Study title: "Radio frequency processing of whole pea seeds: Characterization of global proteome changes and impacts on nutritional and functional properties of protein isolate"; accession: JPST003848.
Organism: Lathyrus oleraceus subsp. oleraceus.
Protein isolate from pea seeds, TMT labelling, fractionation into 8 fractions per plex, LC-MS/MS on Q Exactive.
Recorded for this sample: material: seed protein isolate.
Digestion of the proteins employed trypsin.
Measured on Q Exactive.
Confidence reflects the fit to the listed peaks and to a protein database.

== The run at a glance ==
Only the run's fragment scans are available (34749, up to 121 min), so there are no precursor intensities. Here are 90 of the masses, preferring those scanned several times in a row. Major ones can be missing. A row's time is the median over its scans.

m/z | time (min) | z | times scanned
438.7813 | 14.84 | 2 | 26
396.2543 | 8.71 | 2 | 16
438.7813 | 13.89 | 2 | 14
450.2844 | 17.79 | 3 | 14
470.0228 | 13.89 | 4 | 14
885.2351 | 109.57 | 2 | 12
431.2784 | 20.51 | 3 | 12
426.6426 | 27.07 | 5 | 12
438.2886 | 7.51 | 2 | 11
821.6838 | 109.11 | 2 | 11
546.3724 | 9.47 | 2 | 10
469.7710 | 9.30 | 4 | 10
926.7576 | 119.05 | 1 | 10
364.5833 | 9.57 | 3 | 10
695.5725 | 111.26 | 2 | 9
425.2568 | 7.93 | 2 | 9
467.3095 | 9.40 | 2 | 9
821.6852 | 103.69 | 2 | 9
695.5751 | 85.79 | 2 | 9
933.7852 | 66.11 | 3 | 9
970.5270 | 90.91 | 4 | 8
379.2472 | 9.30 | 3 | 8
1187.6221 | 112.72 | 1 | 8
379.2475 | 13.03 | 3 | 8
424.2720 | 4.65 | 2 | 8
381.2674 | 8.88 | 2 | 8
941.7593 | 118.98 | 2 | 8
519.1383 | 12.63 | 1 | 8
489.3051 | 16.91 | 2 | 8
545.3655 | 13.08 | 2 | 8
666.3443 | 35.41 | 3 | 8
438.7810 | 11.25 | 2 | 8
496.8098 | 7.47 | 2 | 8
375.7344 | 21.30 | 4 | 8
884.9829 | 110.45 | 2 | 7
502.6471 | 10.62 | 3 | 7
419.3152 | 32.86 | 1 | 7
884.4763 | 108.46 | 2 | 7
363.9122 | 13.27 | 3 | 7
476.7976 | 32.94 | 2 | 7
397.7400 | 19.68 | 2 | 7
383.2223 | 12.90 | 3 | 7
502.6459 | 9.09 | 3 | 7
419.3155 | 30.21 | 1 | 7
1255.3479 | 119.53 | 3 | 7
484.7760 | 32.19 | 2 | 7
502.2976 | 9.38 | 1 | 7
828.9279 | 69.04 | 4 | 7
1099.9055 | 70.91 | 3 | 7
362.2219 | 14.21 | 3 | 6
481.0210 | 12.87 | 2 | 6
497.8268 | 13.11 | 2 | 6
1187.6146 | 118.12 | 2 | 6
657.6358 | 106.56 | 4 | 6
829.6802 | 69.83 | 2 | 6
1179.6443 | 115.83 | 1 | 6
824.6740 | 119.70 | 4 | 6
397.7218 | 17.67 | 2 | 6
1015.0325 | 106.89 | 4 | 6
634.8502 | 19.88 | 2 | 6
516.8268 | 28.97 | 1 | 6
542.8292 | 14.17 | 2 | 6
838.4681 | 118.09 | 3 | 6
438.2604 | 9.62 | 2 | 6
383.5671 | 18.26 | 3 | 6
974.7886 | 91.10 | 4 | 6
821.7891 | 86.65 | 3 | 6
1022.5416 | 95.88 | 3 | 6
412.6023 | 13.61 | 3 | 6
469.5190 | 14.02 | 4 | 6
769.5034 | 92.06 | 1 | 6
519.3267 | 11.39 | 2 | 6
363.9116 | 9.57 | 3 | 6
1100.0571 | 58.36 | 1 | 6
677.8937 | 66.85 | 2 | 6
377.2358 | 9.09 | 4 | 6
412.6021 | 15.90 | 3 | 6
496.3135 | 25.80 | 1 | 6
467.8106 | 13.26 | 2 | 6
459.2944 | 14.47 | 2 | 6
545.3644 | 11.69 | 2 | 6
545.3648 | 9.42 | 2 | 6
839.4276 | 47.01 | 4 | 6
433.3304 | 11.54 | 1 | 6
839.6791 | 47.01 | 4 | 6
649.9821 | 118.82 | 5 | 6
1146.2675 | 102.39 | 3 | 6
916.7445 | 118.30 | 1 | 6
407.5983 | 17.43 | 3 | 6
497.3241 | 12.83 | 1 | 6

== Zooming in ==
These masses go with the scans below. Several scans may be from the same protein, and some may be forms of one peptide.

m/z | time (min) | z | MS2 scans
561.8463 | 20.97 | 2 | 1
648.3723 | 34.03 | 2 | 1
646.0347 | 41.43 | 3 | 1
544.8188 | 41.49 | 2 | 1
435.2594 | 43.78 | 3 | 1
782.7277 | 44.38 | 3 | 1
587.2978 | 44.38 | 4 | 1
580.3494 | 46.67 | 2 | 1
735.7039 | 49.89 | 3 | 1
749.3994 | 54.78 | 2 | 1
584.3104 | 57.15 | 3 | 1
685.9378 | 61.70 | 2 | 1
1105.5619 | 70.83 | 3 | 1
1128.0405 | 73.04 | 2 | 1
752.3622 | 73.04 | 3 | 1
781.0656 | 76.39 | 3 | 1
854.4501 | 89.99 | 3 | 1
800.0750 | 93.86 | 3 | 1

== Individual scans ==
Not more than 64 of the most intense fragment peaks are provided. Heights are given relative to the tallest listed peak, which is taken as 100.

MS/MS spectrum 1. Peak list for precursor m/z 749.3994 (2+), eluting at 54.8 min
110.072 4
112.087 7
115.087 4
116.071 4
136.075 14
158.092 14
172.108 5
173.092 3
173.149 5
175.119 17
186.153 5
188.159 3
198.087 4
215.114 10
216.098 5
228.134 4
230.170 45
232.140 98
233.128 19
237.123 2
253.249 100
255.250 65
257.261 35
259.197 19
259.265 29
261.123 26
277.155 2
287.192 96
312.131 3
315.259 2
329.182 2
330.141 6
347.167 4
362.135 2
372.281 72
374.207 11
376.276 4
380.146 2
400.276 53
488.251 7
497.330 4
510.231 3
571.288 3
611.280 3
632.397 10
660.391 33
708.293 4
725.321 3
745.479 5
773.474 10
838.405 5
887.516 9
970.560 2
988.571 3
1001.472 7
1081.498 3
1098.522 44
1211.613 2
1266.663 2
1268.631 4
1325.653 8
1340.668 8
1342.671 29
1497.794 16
Fragment matches: [(175.12, "y1 +R"), (232.14, "y2 +G"), (347.17, "y3 +D"), (510.23, "y4 +Y"), (611.28, "y5 +T"), (725.32, "y6 +N"), (838.41, "y7 +L"), (1001.47, "y8 +Y"), (1098.52, "y9 +P"), (1211.61, "y10 +I"), (287.19, "b1 +[+229.1629]-G"), (400.28, "b2 +I"), (497.33, "b3 +P"), (660.39, "b4 +Y"), (773.47, "b5 +L"), (887.52, "b6 +N"), (988.57, "b7 +T"), (1266.66, "b9 +YD"), (158.09, "y1-NH3"), (215.11, "y2-NH3"), (330.14, "y3-NH3"), (708.29, "y6-NH3"), (1081.50, "y9-NH3"), (970.56, "b7-H2O"), (259.20, "a1"), (372.28, "a2"), (632.40, "a4"), (745.48, "a5"), (1497.79, "precursor"), (198.09, "int NT-H2O"), (216.10, "int NT"), (228.13, "int LN"), (233.13, "int PY-CO"), (261.12, "int PY"), (277.16, "int YL"), (329.18, "int LNT"), (362.14, "int TYD-H2O"), (374.21, "int IPY"), (380.15, "int TYD"), (488.25, "int PYLN"), (112.09, "imm. R-NH3"), (136.08, "imm. Y"), (230.17, "tag ion")]
Matches:
1) [+229.1629]-GIPYLNTYDGR (99%)

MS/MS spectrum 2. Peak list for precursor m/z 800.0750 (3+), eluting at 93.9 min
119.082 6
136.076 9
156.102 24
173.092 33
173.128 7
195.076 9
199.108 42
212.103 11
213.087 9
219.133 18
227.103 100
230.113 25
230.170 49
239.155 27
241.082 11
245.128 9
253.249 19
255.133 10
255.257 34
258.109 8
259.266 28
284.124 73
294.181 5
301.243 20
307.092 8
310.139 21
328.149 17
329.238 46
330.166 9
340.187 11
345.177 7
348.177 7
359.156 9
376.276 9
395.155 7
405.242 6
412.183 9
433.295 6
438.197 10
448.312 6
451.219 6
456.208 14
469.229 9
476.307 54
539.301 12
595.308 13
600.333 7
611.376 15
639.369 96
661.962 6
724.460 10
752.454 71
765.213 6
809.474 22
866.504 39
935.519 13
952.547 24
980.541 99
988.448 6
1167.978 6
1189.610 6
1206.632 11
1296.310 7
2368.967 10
Fragment matches: no assignments
Matches: unassigned

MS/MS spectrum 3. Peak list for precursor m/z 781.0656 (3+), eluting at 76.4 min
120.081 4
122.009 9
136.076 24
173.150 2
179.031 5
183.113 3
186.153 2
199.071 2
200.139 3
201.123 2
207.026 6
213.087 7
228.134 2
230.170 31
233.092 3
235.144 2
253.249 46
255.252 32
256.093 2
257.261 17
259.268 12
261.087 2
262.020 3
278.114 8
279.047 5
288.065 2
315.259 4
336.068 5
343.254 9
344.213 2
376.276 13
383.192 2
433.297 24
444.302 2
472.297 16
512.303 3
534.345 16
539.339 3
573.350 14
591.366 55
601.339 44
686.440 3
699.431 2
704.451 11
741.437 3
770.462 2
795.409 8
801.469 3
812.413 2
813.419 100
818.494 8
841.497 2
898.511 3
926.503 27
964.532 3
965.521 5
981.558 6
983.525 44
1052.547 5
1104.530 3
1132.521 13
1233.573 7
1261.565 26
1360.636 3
Fragment matches: [(376.28, "y1 +K[+229.1629]"), (433.30, "y2 +G"), (534.35, "y3 +T"), (591.37, "y4 +G"), (704.45, "y5 +L"), (818.49, "y6 +N"), (981.56, "y7 +Y"), (343.25, "b1 +[+229.1629]-L"), (472.30, "b2 +E"), (601.34, "b3 +E"), (813.42, "b5 +PD"), (926.50, "b6 +I"), (983.53, "b7 +G"), (1132.52, "b8 +C[+45.9877]"), (1261.57, "b9 +E"), (1360.64, "b10 +V"), (686.44, "y5-H2O"), (344.21, "y5-NH3++"), (801.47, "y6-NH3"), (964.53, "y7-NH3"), (795.41, "b5-H2O"), (965.52, "b7-H2O"), (315.26, "a1"), (444.30, "a2"), (573.35, "a3"), (898.51, "a6"), (1104.53, "a8"), (1233.57, "a9"), (179.03, "int GC[+45.9877]-CO"), (200.14, "int NL-CO"), (207.03, "int GC[+45.9877]"), (213.09, "int PD"), (228.13, "int NL"), (278.11, "int YN"), (279.05, "int C[+45.9877]E"), (336.07, "int GC[+45.9877]E"), (383.19, "int PDIG"), (136.08, "imm. Y"), (230.17, "tag ion")]
Matches:
1) [+229.1629]-LEEPDIGC[+45.9877]EVYNLGTGK[+229.1629] (90%)

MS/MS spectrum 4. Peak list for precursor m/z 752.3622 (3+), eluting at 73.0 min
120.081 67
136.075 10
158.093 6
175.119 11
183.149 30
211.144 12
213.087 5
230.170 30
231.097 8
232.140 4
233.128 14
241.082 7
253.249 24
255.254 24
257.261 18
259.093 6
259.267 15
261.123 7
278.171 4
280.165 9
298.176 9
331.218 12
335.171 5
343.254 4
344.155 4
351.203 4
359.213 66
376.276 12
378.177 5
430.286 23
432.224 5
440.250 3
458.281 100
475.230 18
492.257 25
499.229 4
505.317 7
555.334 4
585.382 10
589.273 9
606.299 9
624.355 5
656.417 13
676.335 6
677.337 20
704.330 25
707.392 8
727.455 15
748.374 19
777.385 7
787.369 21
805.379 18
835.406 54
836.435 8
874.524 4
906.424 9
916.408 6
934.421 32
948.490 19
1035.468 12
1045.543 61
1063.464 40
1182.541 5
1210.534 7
Fragment matches: [(175.12, "y1 +R"), (232.14, "y2 +G"), (492.26, "y4 +PY"), (606.30, "y5 +N"), (677.34, "y6 +A"), (748.37, "y7 +A"), (835.41, "y8 +S"), (948.49, "y9 +L"), (1045.54, "y10 +P"), (359.21, "b1 +[+229.1629]-E"), (458.28, "b2 +V"), (555.33, "b3 +P"), (704.33, "b4 +C[+45.9877]"), (805.38, "b5 +T"), (934.42, "b6 +E"), (1063.46, "b7 +E"), (1210.53, "b8 +F"), (158.09, "y1-NH3"), (378.18, "y3-NH3"), (475.23, "y4-NH3"), (589.27, "y5-NH3"), (787.37, "b5-H2O"), (916.41, "b6-H2O"), (331.22, "a1"), (430.29, "a2"), (676.34, "a4"), (777.39, "a5"), (906.42, "a6"), (1035.47, "a7"), (1182.54, "a8"), (183.15, "int PL-CO"), (211.14, "int PL"), (213.09, "int TE-H2O"), (231.10, "int TE"), (233.13, "int PY-CO"), (241.08, "int EE-H2O"), (259.09, "int EE"), (261.12, "int PY"), (280.17, "int PLS-H2O"), (298.18, "int PLS"), (344.16, "int SAAN"), (440.25, "int PLSAA"), (120.08, "imm. F"), (136.08, "imm. Y"), (230.17, "tag ion")]
Matches:
1) [+229.1629]-EVPC[+45.9877]TEEFPLSAANPYGR (90%)

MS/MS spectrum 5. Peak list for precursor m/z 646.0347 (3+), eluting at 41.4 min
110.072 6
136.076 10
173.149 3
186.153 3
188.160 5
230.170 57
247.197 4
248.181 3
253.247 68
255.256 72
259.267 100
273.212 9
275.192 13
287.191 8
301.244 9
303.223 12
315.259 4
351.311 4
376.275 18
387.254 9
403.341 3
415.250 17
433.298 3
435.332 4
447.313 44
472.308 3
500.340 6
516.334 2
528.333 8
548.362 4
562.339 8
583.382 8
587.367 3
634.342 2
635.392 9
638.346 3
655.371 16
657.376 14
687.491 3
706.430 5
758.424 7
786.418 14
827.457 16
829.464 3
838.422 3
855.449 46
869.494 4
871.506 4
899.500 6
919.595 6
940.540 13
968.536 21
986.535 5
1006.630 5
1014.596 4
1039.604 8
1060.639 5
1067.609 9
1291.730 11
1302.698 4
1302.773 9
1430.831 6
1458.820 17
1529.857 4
Fragment matches: [(376.28, "y1 +K[+229.1629]"), (447.31, "y2 +A"), (548.36, "y3 +T"), (635.39, "y4 +S"), (706.43, "y5 +A"), (869.49, "y6 +Y"), (655.37, "b4"), (855.45, "b6 +AE"), (968.54, "b7 +I"), (1067.61, "b8 +V"), (638.35, "b4-NH3"), (838.42, "b6-NH3"), (827.46, "a6"), (940.54, "a7"), (1039.60, "a8"), (136.08, "imm. Y"), (230.17, "tag ion")]
Matches:
1) [+229.1629]-RPGDAEIVYASTAK[+229.1629] (99%)

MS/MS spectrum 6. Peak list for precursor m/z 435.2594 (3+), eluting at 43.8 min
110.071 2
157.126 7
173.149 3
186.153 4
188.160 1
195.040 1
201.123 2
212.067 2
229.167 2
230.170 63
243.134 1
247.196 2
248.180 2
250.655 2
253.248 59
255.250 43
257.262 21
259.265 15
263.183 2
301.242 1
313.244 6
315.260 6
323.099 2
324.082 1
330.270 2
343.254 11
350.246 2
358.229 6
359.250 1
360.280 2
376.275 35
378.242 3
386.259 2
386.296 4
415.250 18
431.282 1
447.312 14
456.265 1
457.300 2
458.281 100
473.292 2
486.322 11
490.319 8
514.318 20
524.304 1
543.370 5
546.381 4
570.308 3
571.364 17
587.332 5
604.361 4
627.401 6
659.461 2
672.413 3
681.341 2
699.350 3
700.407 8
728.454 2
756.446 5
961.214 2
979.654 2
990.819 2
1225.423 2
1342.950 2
Fragment matches: [(376.28, "y1 +K[+229.1629]"), (490.32, "y2 +N"), (604.36, "y3 +N"), (343.25, "b1 +[+229.1629]-L"), (458.28, "b2 +D"), (571.36, "b3 +L"), (700.41, "b4 +E"), (359.25, "y1-NH3"), (473.29, "y2-NH3"), (587.33, "y3-NH3"), (315.26, "a1"), (543.37, "a3"), (672.41, "a4"), (230.17, "tag ion")]
Matches:
1) [+229.1629]-LDLENNK[+229.1629] (90%)

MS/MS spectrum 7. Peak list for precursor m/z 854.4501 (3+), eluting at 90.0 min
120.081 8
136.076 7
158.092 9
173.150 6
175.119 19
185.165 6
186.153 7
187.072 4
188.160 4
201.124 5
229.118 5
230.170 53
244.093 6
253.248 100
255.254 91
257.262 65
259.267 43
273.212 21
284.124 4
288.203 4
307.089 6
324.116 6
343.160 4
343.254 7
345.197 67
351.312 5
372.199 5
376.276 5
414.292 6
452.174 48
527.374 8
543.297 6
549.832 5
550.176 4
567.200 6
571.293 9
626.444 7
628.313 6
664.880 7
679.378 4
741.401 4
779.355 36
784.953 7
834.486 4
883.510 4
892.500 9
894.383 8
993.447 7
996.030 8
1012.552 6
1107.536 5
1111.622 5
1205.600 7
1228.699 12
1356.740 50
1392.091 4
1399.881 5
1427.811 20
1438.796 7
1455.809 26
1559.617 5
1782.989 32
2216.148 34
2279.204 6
Fragment matches: [(175.12, "y1 +R"), (324.12, "y2 +C[+45.9877]"), (452.17, "y3 +Q"), (567.20, "y4 +D"), (779.36, "y6 +LV"), (894.38, "y7 +D"), (993.45, "y8 +V"), (1205.60, "y10 +VI"), (996.03, "y15++"), (345.20, "b1 +[+229.1629]-D"), (571.29, "b3 +PE"), (628.31, "b4 +G"), (741.40, "b5 +L"), (549.83, "b6++ +K[+229.1629]"), (1356.74, "b8 +EE"), (1455.81, "b9 +V"), (784.95, "b10++ +I"), (834.49, "b11++ +V"), (1782.99, "b12 +D"), (158.09, "y1-NH3"), (307.09, "y2-NH3"), (550.18, "y4-NH3"), (543.30, "a3"), (1427.81, "a9"), (284.12, "int PEG"), (343.16, "int VDQ"), (883.51, "int PEGLK[+229.1629]E"), (230.17, "tag ion")]
Matches:
1) [+229.1629]-DPEGLK[+229.1629]EEVIVDLVDQC[+45.9877]R (90%)

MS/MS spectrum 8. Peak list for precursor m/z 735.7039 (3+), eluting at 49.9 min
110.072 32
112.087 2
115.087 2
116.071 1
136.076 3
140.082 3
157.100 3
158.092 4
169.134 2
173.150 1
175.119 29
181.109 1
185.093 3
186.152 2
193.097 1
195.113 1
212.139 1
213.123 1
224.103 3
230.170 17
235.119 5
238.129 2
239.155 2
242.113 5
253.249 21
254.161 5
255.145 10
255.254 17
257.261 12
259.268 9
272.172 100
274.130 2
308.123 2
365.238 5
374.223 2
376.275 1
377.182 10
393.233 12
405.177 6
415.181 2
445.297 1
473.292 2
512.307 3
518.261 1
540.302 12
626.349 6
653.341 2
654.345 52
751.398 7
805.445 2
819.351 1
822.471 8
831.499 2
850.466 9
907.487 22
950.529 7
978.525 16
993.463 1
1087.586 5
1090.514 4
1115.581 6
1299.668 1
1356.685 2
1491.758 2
Fragment matches: [(175.12, "y1 +R"), (272.17, "y2 +P"), (993.46, "y9"), (1090.51, "y10 +P"), (393.23, "b1 +[+229.1629]-Y"), (540.30, "b2 +F"), (654.35, "b3 +N"), (751.40, "b4 +P"), (850.47, "b5 +V"), (907.49, "b6 +G"), (978.53, "b7 +A"), (1115.58, "b8 +H"), (1299.67, "b10 +PS"), (1356.69, "b11 +G"), (158.09, "y1-NH3"), (254.16, "y2-H2O"), (255.15, "y2-NH3"), (365.24, "a1"), (512.31, "a2"), (626.35, "a3"), (822.47, "a5"), (950.53, "a7"), (1087.59, "a8"), (185.09, "int PS"), (224.10, "int PSG-H2O"), (235.12, "int HP"), (242.11, "int PSG"), (308.12, "int SGY"), (405.18, "int PSGY"), (415.18, "int IGED"), (518.26, "int PSGYI"), (110.07, "imm. H"), (112.09, "imm. R-NH3"), (136.08, "imm. Y"), (230.17, "tag ion")]
Matches:
1) [+229.1629]-YFNPVGAHPSGYIGEDPR (99%)

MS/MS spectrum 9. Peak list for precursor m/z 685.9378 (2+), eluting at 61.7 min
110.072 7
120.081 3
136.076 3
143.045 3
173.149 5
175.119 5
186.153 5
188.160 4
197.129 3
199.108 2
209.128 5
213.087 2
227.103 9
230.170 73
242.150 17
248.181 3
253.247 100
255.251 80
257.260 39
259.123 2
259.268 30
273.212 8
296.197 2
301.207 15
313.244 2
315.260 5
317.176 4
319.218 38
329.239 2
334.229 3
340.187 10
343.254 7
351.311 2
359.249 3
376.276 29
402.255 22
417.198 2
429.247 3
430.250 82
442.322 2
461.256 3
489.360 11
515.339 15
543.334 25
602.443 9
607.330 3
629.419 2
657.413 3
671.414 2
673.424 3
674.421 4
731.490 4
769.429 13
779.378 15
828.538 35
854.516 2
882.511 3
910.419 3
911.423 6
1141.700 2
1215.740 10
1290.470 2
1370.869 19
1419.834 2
Fragment matches: [(376.28, "y1 +K[+229.1629]"), (489.36, "y2 +L"), (602.44, "y3 +L"), (731.49, "y4 +E"), (828.54, "y5 +P"), (301.21, "b1 +[+229.1629]-A"), (430.25, "b2 +E"), (543.33, "b3 +I"), (769.43, "b5 +PE"), (882.51, "b6 +L"), (359.25, "y1-NH3"), (273.21, "a1"), (402.26, "a2"), (515.34, "a3"), (854.52, "a6"), (1370.87, "precursor"), (340.19, "int EIP"), (230.17, "tag ion")]
Matches:
1) [+229.1629]-AEIPELLK[+229.1629] (99%)

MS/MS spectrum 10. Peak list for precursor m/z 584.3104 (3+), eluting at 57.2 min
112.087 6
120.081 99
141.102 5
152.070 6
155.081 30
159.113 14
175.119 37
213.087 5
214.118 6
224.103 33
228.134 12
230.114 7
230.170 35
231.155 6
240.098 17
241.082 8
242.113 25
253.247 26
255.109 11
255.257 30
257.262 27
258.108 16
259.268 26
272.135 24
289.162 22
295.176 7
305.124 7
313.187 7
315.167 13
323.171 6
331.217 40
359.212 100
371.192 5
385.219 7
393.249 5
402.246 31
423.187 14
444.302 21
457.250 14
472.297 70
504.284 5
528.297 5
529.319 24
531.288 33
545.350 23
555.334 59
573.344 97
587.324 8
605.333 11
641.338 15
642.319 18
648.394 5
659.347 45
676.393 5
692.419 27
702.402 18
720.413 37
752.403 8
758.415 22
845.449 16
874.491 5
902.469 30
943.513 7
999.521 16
Fragment matches: [(175.12, "y1 +R"), (331.22, "y2 +R"), (444.30, "y3 +L"), (573.34, "y4 +E"), (393.25, "y6++ +VL"), (359.21, "b1 +[+229.1629]-E"), (472.30, "b2 +I"), (529.32, "b3 +G"), (555.33, "y4-H2O"), (228.13, "int IGG"), (112.09, "imm. R-NH3"), (230.17, "tag ion")]
Matches:
1) [+229.1629]-EIGGC[+45.9877]GSSVLELRR (80%)

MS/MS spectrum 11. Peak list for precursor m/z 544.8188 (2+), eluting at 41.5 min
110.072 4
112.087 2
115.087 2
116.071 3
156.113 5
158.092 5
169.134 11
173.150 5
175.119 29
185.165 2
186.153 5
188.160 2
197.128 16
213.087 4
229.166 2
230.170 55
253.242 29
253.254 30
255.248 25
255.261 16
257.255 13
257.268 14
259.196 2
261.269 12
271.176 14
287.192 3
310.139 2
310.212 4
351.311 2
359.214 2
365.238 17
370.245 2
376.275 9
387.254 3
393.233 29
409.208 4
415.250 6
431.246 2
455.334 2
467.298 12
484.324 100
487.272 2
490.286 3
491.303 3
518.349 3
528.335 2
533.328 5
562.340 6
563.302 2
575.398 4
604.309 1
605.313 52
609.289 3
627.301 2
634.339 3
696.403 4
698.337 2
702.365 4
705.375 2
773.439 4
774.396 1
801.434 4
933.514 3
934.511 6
Fragment matches: [(175.12, "y1 +R"), (484.32, "y4 +PVI"), (696.40, "y6 +PD"), (393.23, "b1 +[+229.1629]-Y"), (490.29, "b2 +P"), (605.31, "b3 +D"), (702.37, "b4 +P"), (801.43, "b5 +V"), (158.09, "y1-NH3"), (271.18, "y2-NH3"), (370.25, "y3-NH3"), (467.30, "y4-NH3"), (365.24, "a1"), (773.44, "a5"), (169.13, "int PV-CO"), (197.13, "int PV"), (213.09, "int PD"), (310.14, "int PDP"), (310.21, "int PVI"), (409.21, "int PDPV"), (112.09, "imm. R-NH3"), (230.17, "tag ion")]
Matches:
1) [+229.1629]-YPDPVIR (98%)

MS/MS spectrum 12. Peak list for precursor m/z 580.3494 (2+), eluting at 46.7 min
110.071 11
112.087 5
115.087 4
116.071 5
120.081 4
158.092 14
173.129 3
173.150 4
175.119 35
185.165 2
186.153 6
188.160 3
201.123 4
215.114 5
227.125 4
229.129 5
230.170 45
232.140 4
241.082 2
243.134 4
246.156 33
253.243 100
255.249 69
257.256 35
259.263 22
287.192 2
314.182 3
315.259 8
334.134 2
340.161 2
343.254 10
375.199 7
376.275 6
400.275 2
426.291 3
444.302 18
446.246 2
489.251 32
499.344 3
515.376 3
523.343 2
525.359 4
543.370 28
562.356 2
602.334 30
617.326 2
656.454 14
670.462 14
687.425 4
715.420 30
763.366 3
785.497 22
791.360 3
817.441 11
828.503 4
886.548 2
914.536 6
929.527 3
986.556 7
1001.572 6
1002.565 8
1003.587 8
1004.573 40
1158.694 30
Fragment matches: [(175.12, "y1 +R"), (246.16, "y2 +A"), (375.20, "y3 +E"), (617.33, "y5 +IE"), (817.44, "y7 +TV"), (343.25, "b1 +[+229.1629]-L"), (444.30, "b2 +T"), (543.37, "b3 +V"), (656.45, "b4 +I"), (785.50, "b5 +E"), (914.54, "b6 +E"), (158.09, "y1-NH3"), (229.13, "y2-NH3"), (426.29, "b2-H2O"), (525.36, "b3-H2O"), (315.26, "a1"), (515.38, "a3"), (886.55, "a6"), (112.09, "imm. R-NH3"), (230.17, "tag ion")]
Matches:
1) [+229.1629]-LTVIEEAR (99%)

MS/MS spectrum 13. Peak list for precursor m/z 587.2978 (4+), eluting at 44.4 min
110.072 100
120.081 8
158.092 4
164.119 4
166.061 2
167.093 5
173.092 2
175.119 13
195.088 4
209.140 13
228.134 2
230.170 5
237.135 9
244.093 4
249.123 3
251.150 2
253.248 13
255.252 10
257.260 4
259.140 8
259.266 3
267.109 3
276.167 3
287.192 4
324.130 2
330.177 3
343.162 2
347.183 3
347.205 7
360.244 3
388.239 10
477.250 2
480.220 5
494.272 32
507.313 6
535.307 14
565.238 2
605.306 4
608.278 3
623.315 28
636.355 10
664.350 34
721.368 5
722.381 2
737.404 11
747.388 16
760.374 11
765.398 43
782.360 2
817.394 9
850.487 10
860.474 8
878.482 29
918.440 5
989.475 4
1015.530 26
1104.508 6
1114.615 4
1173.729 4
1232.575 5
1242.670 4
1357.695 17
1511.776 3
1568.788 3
Fragment matches: [(175.12, "y1 +R"), (276.17, "y2 +T"), (347.21, "y3 +A"), (494.27, "y4 +F"), (623.32, "y5 +E"), (760.37, "y6 +H"), (817.39, "y7 +G"), (918.44, "y8 +T"), (989.48, "y9 +A"), (1104.51, "y10 +D"), (1232.58, "y11 +Q"), (287.19, "b1 +[+229.1629]-G"), (388.24, "b2 +T"), (535.31, "b3 +F"), (664.35, "b4 +E"), (765.40, "b5 +T"), (878.48, "b6 +I"), (1114.62, "b8 +HV"), (1242.67, "b9 +Q"), (1357.70, "b10 +D"), (158.09, "y1-NH3"), (259.14, "y2-NH3"), (330.18, "y3-NH3"), (477.25, "y4-NH3"), (605.31, "y5-H2O"), (608.28, "y11-NH3++"), (747.39, "b5-H2O"), (860.47, "b6-H2O"), (1511.78, "b12-H2O"), (1568.79, "b13-H2O"), (360.24, "a2"), (507.31, "a3"), (636.36, "a4"), (737.40, "a5"), (850.49, "a6"), (167.09, "int GH-CO"), (173.09, "int AT"), (195.09, "int GH"), (209.14, "int HV-CO"), (228.13, "int VQ"), (237.14, "int HV"), (244.09, "int QD"), (249.12, "int TF"), (251.15, "int IH"), (267.11, "int HE"), (324.13, "int GHE"), (343.16, "int VQD"), (480.22, "int HVQD"), (110.07, "imm. H"), (120.08, "imm. F"), (230.17, "tag ion")]
Matches:
1) [+229.1629]-GTFETIHVQDATGHEFATR (99%)

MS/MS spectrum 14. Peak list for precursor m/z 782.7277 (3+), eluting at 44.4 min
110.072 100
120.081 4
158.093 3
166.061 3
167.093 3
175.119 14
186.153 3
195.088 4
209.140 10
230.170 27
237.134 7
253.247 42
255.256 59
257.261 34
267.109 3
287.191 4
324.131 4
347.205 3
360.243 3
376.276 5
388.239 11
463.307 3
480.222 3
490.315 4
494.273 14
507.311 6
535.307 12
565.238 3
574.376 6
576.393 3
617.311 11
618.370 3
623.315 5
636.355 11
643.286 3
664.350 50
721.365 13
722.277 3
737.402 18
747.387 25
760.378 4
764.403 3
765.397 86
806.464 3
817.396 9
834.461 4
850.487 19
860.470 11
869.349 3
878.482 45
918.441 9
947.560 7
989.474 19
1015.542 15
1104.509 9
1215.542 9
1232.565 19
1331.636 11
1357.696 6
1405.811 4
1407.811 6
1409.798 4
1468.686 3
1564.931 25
Same neutral mass as scan 13, at another charge and at about the same time. Shared peaks include that scan's y4, y5, y6, y7, y8, y9, y10 and y11.
Fragment matches: [(175.12, "y1 +R"), (347.21, "y3 +AT"), (494.27, "y4 +F"), (623.32, "y5 +E"), (760.38, "y6 +H"), (817.40, "y7 +G"), (918.44, "y8 +T"), (989.47, "y9 +A"), (1104.51, "y10 +D"), (1232.57, "y11 +Q"), (1331.64, "y12 +V"), (1468.69, "y13 +H"), (287.19, "b1 +[+229.1629]-G"), (388.24, "b2 +T"), (535.31, "b3 +F"), (664.35, "b4 +E"), (765.40, "b5 +T"), (878.48, "b6 +I"), (1015.54, "b7 +H"), (1357.70, "b10 +VQD"), (158.09, "y1-NH3"), (1215.54, "y11-NH3"), (747.39, "b5-H2O"), (860.47, "b6-H2O"), (360.24, "a2"), (507.31, "a3"), (636.36, "a4"), (737.40, "a5"), (850.49, "a6"), (167.09, "int GH-CO"), (195.09, "int GH"), (209.14, "int HV-CO"), (237.13, "int HV"), (267.11, "int HE"), (324.13, "int GHE"), (480.22, "int HVQD"), (110.07, "imm. H"), (120.08, "imm. F"), (230.17, "tag ion")]
Matches:
1) [+229.1629]-GTFETIHVQDATGHEFATR (99%)

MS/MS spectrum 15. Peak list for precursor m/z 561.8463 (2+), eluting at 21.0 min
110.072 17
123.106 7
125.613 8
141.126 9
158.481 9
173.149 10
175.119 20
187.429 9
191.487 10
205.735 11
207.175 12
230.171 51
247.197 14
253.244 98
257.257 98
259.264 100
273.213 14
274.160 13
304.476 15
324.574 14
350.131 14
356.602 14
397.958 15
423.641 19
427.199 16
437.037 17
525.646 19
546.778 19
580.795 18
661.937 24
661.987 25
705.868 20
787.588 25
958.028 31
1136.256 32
Fragment matches: no assignments
Matches: unknown

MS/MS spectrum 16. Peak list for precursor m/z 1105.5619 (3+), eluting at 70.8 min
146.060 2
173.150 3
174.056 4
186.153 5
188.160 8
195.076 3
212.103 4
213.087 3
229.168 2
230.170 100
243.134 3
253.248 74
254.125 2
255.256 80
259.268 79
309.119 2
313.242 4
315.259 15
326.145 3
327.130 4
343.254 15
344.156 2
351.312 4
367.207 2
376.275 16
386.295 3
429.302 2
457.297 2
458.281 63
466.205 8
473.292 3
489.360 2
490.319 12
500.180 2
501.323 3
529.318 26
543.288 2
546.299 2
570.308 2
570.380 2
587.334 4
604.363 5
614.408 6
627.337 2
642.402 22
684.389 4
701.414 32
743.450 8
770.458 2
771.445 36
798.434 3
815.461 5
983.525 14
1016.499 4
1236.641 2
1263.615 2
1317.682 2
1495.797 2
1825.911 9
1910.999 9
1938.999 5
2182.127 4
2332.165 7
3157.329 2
Fragment matches: no assignments
Matches: none found

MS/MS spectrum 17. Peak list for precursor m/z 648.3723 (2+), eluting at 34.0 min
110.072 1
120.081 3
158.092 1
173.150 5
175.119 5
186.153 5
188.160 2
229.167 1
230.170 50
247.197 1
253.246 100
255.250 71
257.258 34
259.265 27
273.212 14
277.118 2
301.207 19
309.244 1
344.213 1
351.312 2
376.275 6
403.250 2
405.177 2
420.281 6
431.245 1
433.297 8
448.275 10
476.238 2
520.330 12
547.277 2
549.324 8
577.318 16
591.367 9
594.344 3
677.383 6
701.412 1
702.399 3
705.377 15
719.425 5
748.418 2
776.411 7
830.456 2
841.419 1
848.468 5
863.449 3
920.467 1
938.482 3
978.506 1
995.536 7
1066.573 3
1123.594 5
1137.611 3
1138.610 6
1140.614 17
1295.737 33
Fragment matches: [(376.28, "y1 +K[+229.1629]"), (433.30, "y2 +G"), (520.33, "y3 +S"), (591.37, "y4 +A"), (719.43, "y5 +Q"), (848.47, "y6 +E"), (995.54, "y7 +F"), (301.21, "b1 +[+229.1629]-A"), (448.28, "b2 +F"), (577.32, "b3 +E"), (705.38, "b4 +Q"), (776.41, "b5 +A"), (863.45, "b6 +S"), (920.47, "b7 +G"), (701.41, "y5-H2O"), (702.40, "y5-NH3"), (830.46, "y6-H2O"), (978.51, "y7-NH3"), (273.21, "a1"), (420.28, "a2"), (549.32, "a3"), (677.38, "a4"), (748.42, "a5"), (1295.74, "precursor"), (405.18, "int FEQ"), (120.08, "imm. F"), (230.17, "tag ion")]
Matches:
1) [+229.1629]-AFEQASGK[+229.1629] (99%)

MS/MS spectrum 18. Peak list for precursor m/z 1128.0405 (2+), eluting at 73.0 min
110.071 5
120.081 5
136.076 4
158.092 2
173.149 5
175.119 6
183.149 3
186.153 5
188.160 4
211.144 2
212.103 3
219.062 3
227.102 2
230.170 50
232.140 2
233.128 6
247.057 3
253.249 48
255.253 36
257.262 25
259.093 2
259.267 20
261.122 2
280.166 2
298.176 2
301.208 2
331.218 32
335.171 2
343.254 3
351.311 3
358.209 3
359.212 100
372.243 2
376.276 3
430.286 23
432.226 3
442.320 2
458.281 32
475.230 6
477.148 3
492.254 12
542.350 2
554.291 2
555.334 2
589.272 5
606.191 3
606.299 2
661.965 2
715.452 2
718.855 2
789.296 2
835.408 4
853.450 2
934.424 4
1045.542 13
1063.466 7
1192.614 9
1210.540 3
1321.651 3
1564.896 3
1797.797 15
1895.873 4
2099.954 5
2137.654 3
Same neutral mass as scan 4, at another charge and at about the same time. Recurring here: that scan's b7, b8, y1, y2, y4, y5, y8 and y10.
Fragment matches: [(175.12, "y1 +R"), (232.14, "y2 +G"), (492.25, "y4 +PY"), (606.30, "y5 +N"), (835.41, "y8 +SAA"), (1045.54, "y10 +PL"), (1192.61, "y11 +F"), (1321.65, "y12 +E"), (1797.80, "y16"), (359.21, "b1 +[+229.1629]-E"), (458.28, "b2 +V"), (555.33, "b3 +P"), (934.42, "b6 +C[+45.9877]TE"), (1063.47, "b7 +E"), (1210.54, "b8 +F"), (158.09, "y1-NH3"), (475.23, "y4-NH3"), (589.27, "y5-NH3"), (331.22, "a1"), (430.29, "a2"), (183.15, "int PL-CO"), (211.14, "int PL"), (212.10, "int NP"), (219.06, "int PC[+45.9877]-CO"), (233.13, "int PY-CO"), (247.06, "int PC[+45.9877]"), (259.09, "int EE"), (261.12, "int PY"), (280.17, "int PLS-H2O"), (298.18, "int PLS"), (477.15, "int PC[+45.9877]TE"), (554.29, "int PLSAAN"), (606.19, "int PC[+45.9877]TEE"), (120.08, "imm. F"), (136.08, "imm. Y"), (230.17, "tag ion")]
Matches:
1) [+229.1629]-EVPC[+45.9877]TEEFPLSAANPYGR (90%)

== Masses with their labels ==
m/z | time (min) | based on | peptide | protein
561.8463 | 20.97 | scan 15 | unknown | -
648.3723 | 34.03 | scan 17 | [+229.1629]-AFEQASGK[+229.1629] | UDP-glucose 4-epimerase (A0A9D5BDK5)
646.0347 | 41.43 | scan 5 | [+229.1629]-RPGDAEIVYASTAK[+229.1629] | UDP-glucose 4-epimerase (A0A9D5BDK5)
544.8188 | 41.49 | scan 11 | [+229.1629]-YPDPVIR | 40S ribosomal protein S4 (A0A9D4YCE0)
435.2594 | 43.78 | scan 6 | [+229.1629]-LDLENNK[+229.1629] | a variant or close relative of 40S ribosomal protein S4 (A0A9D4YCE0)
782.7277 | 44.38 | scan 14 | [+229.1629]-GTFETIHVQDATGHEFATR | 40S ribosomal protein S4 (A0A9D4YCE0)
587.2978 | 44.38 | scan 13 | [+229.1629]-GTFETIHVQDATGHEFATR | 40S ribosomal protein S4 (A0A9D4YCE0)
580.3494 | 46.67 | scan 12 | [+229.1629]-LTVIEEAR | 40S ribosomal protein S4 (A0A9D4YCE0)
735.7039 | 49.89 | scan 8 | [+229.1629]-YFNPVGAHPSGYIGEDPR | UDP-glucose 4-epimerase (A0A9D5BDK5)
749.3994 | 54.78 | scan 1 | [+229.1629]-GIPYLNTYDGR | 40S ribosomal protein S4 (A0A9D4YCE0)
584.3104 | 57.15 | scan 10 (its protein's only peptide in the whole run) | [+229.1629]-EIGGC[+45.9877]GSSVLELRR (uncertain) | Uncharacterized protein (A0A9D4X6Q3), if the peptide is right (rests on one peptide)
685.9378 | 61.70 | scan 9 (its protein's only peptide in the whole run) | [+229.1629]-AEIPELLK[+229.1629] | Glutamate-5-semialdehyde dehydrogenase (A0A9D4Y228) (rests on one peptide)
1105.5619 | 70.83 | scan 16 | unknown | -
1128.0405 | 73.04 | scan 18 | [+229.1629]-EVPC[+45.9877]TEEFPLSAANPYGR | UDP-glucose 4-epimerase (A0A9D5BDK5)
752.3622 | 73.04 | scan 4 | [+229.1629]-EVPC[+45.9877]TEEFPLSAANPYGR | UDP-glucose 4-epimerase (A0A9D5BDK5)
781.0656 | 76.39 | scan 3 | [+229.1629]-LEEPDIGC[+45.9877]EVYNLGTGK[+229.1629] | UDP-glucose 4-epimerase (A0A9D5BDK5)
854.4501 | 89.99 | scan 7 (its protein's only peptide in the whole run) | [+229.1629]-DPEGLK[+229.1629]EEVIVDLVDQC[+45.9877]R | Uncharacterized protein (A0A9D4WMY0) (rests on one peptide)
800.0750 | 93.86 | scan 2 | unknown | -

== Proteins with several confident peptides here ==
- Scans 1, 6, 11, 12, 13 and 14: 5 peptides of 40S ribosomal protein S4 (KIW84_021041, A0A9D4YCE0) or of its close relatives.
- Scans 3, 4, 5, 8, 17 and 18: 5 peptides of UDP-glucose 4-epimerase (KIW84_025439, A0A9D5BDK5). These scans cover residues 179-196, 222-239, 295-311, 321-328 and 338-351 of its 389 residues.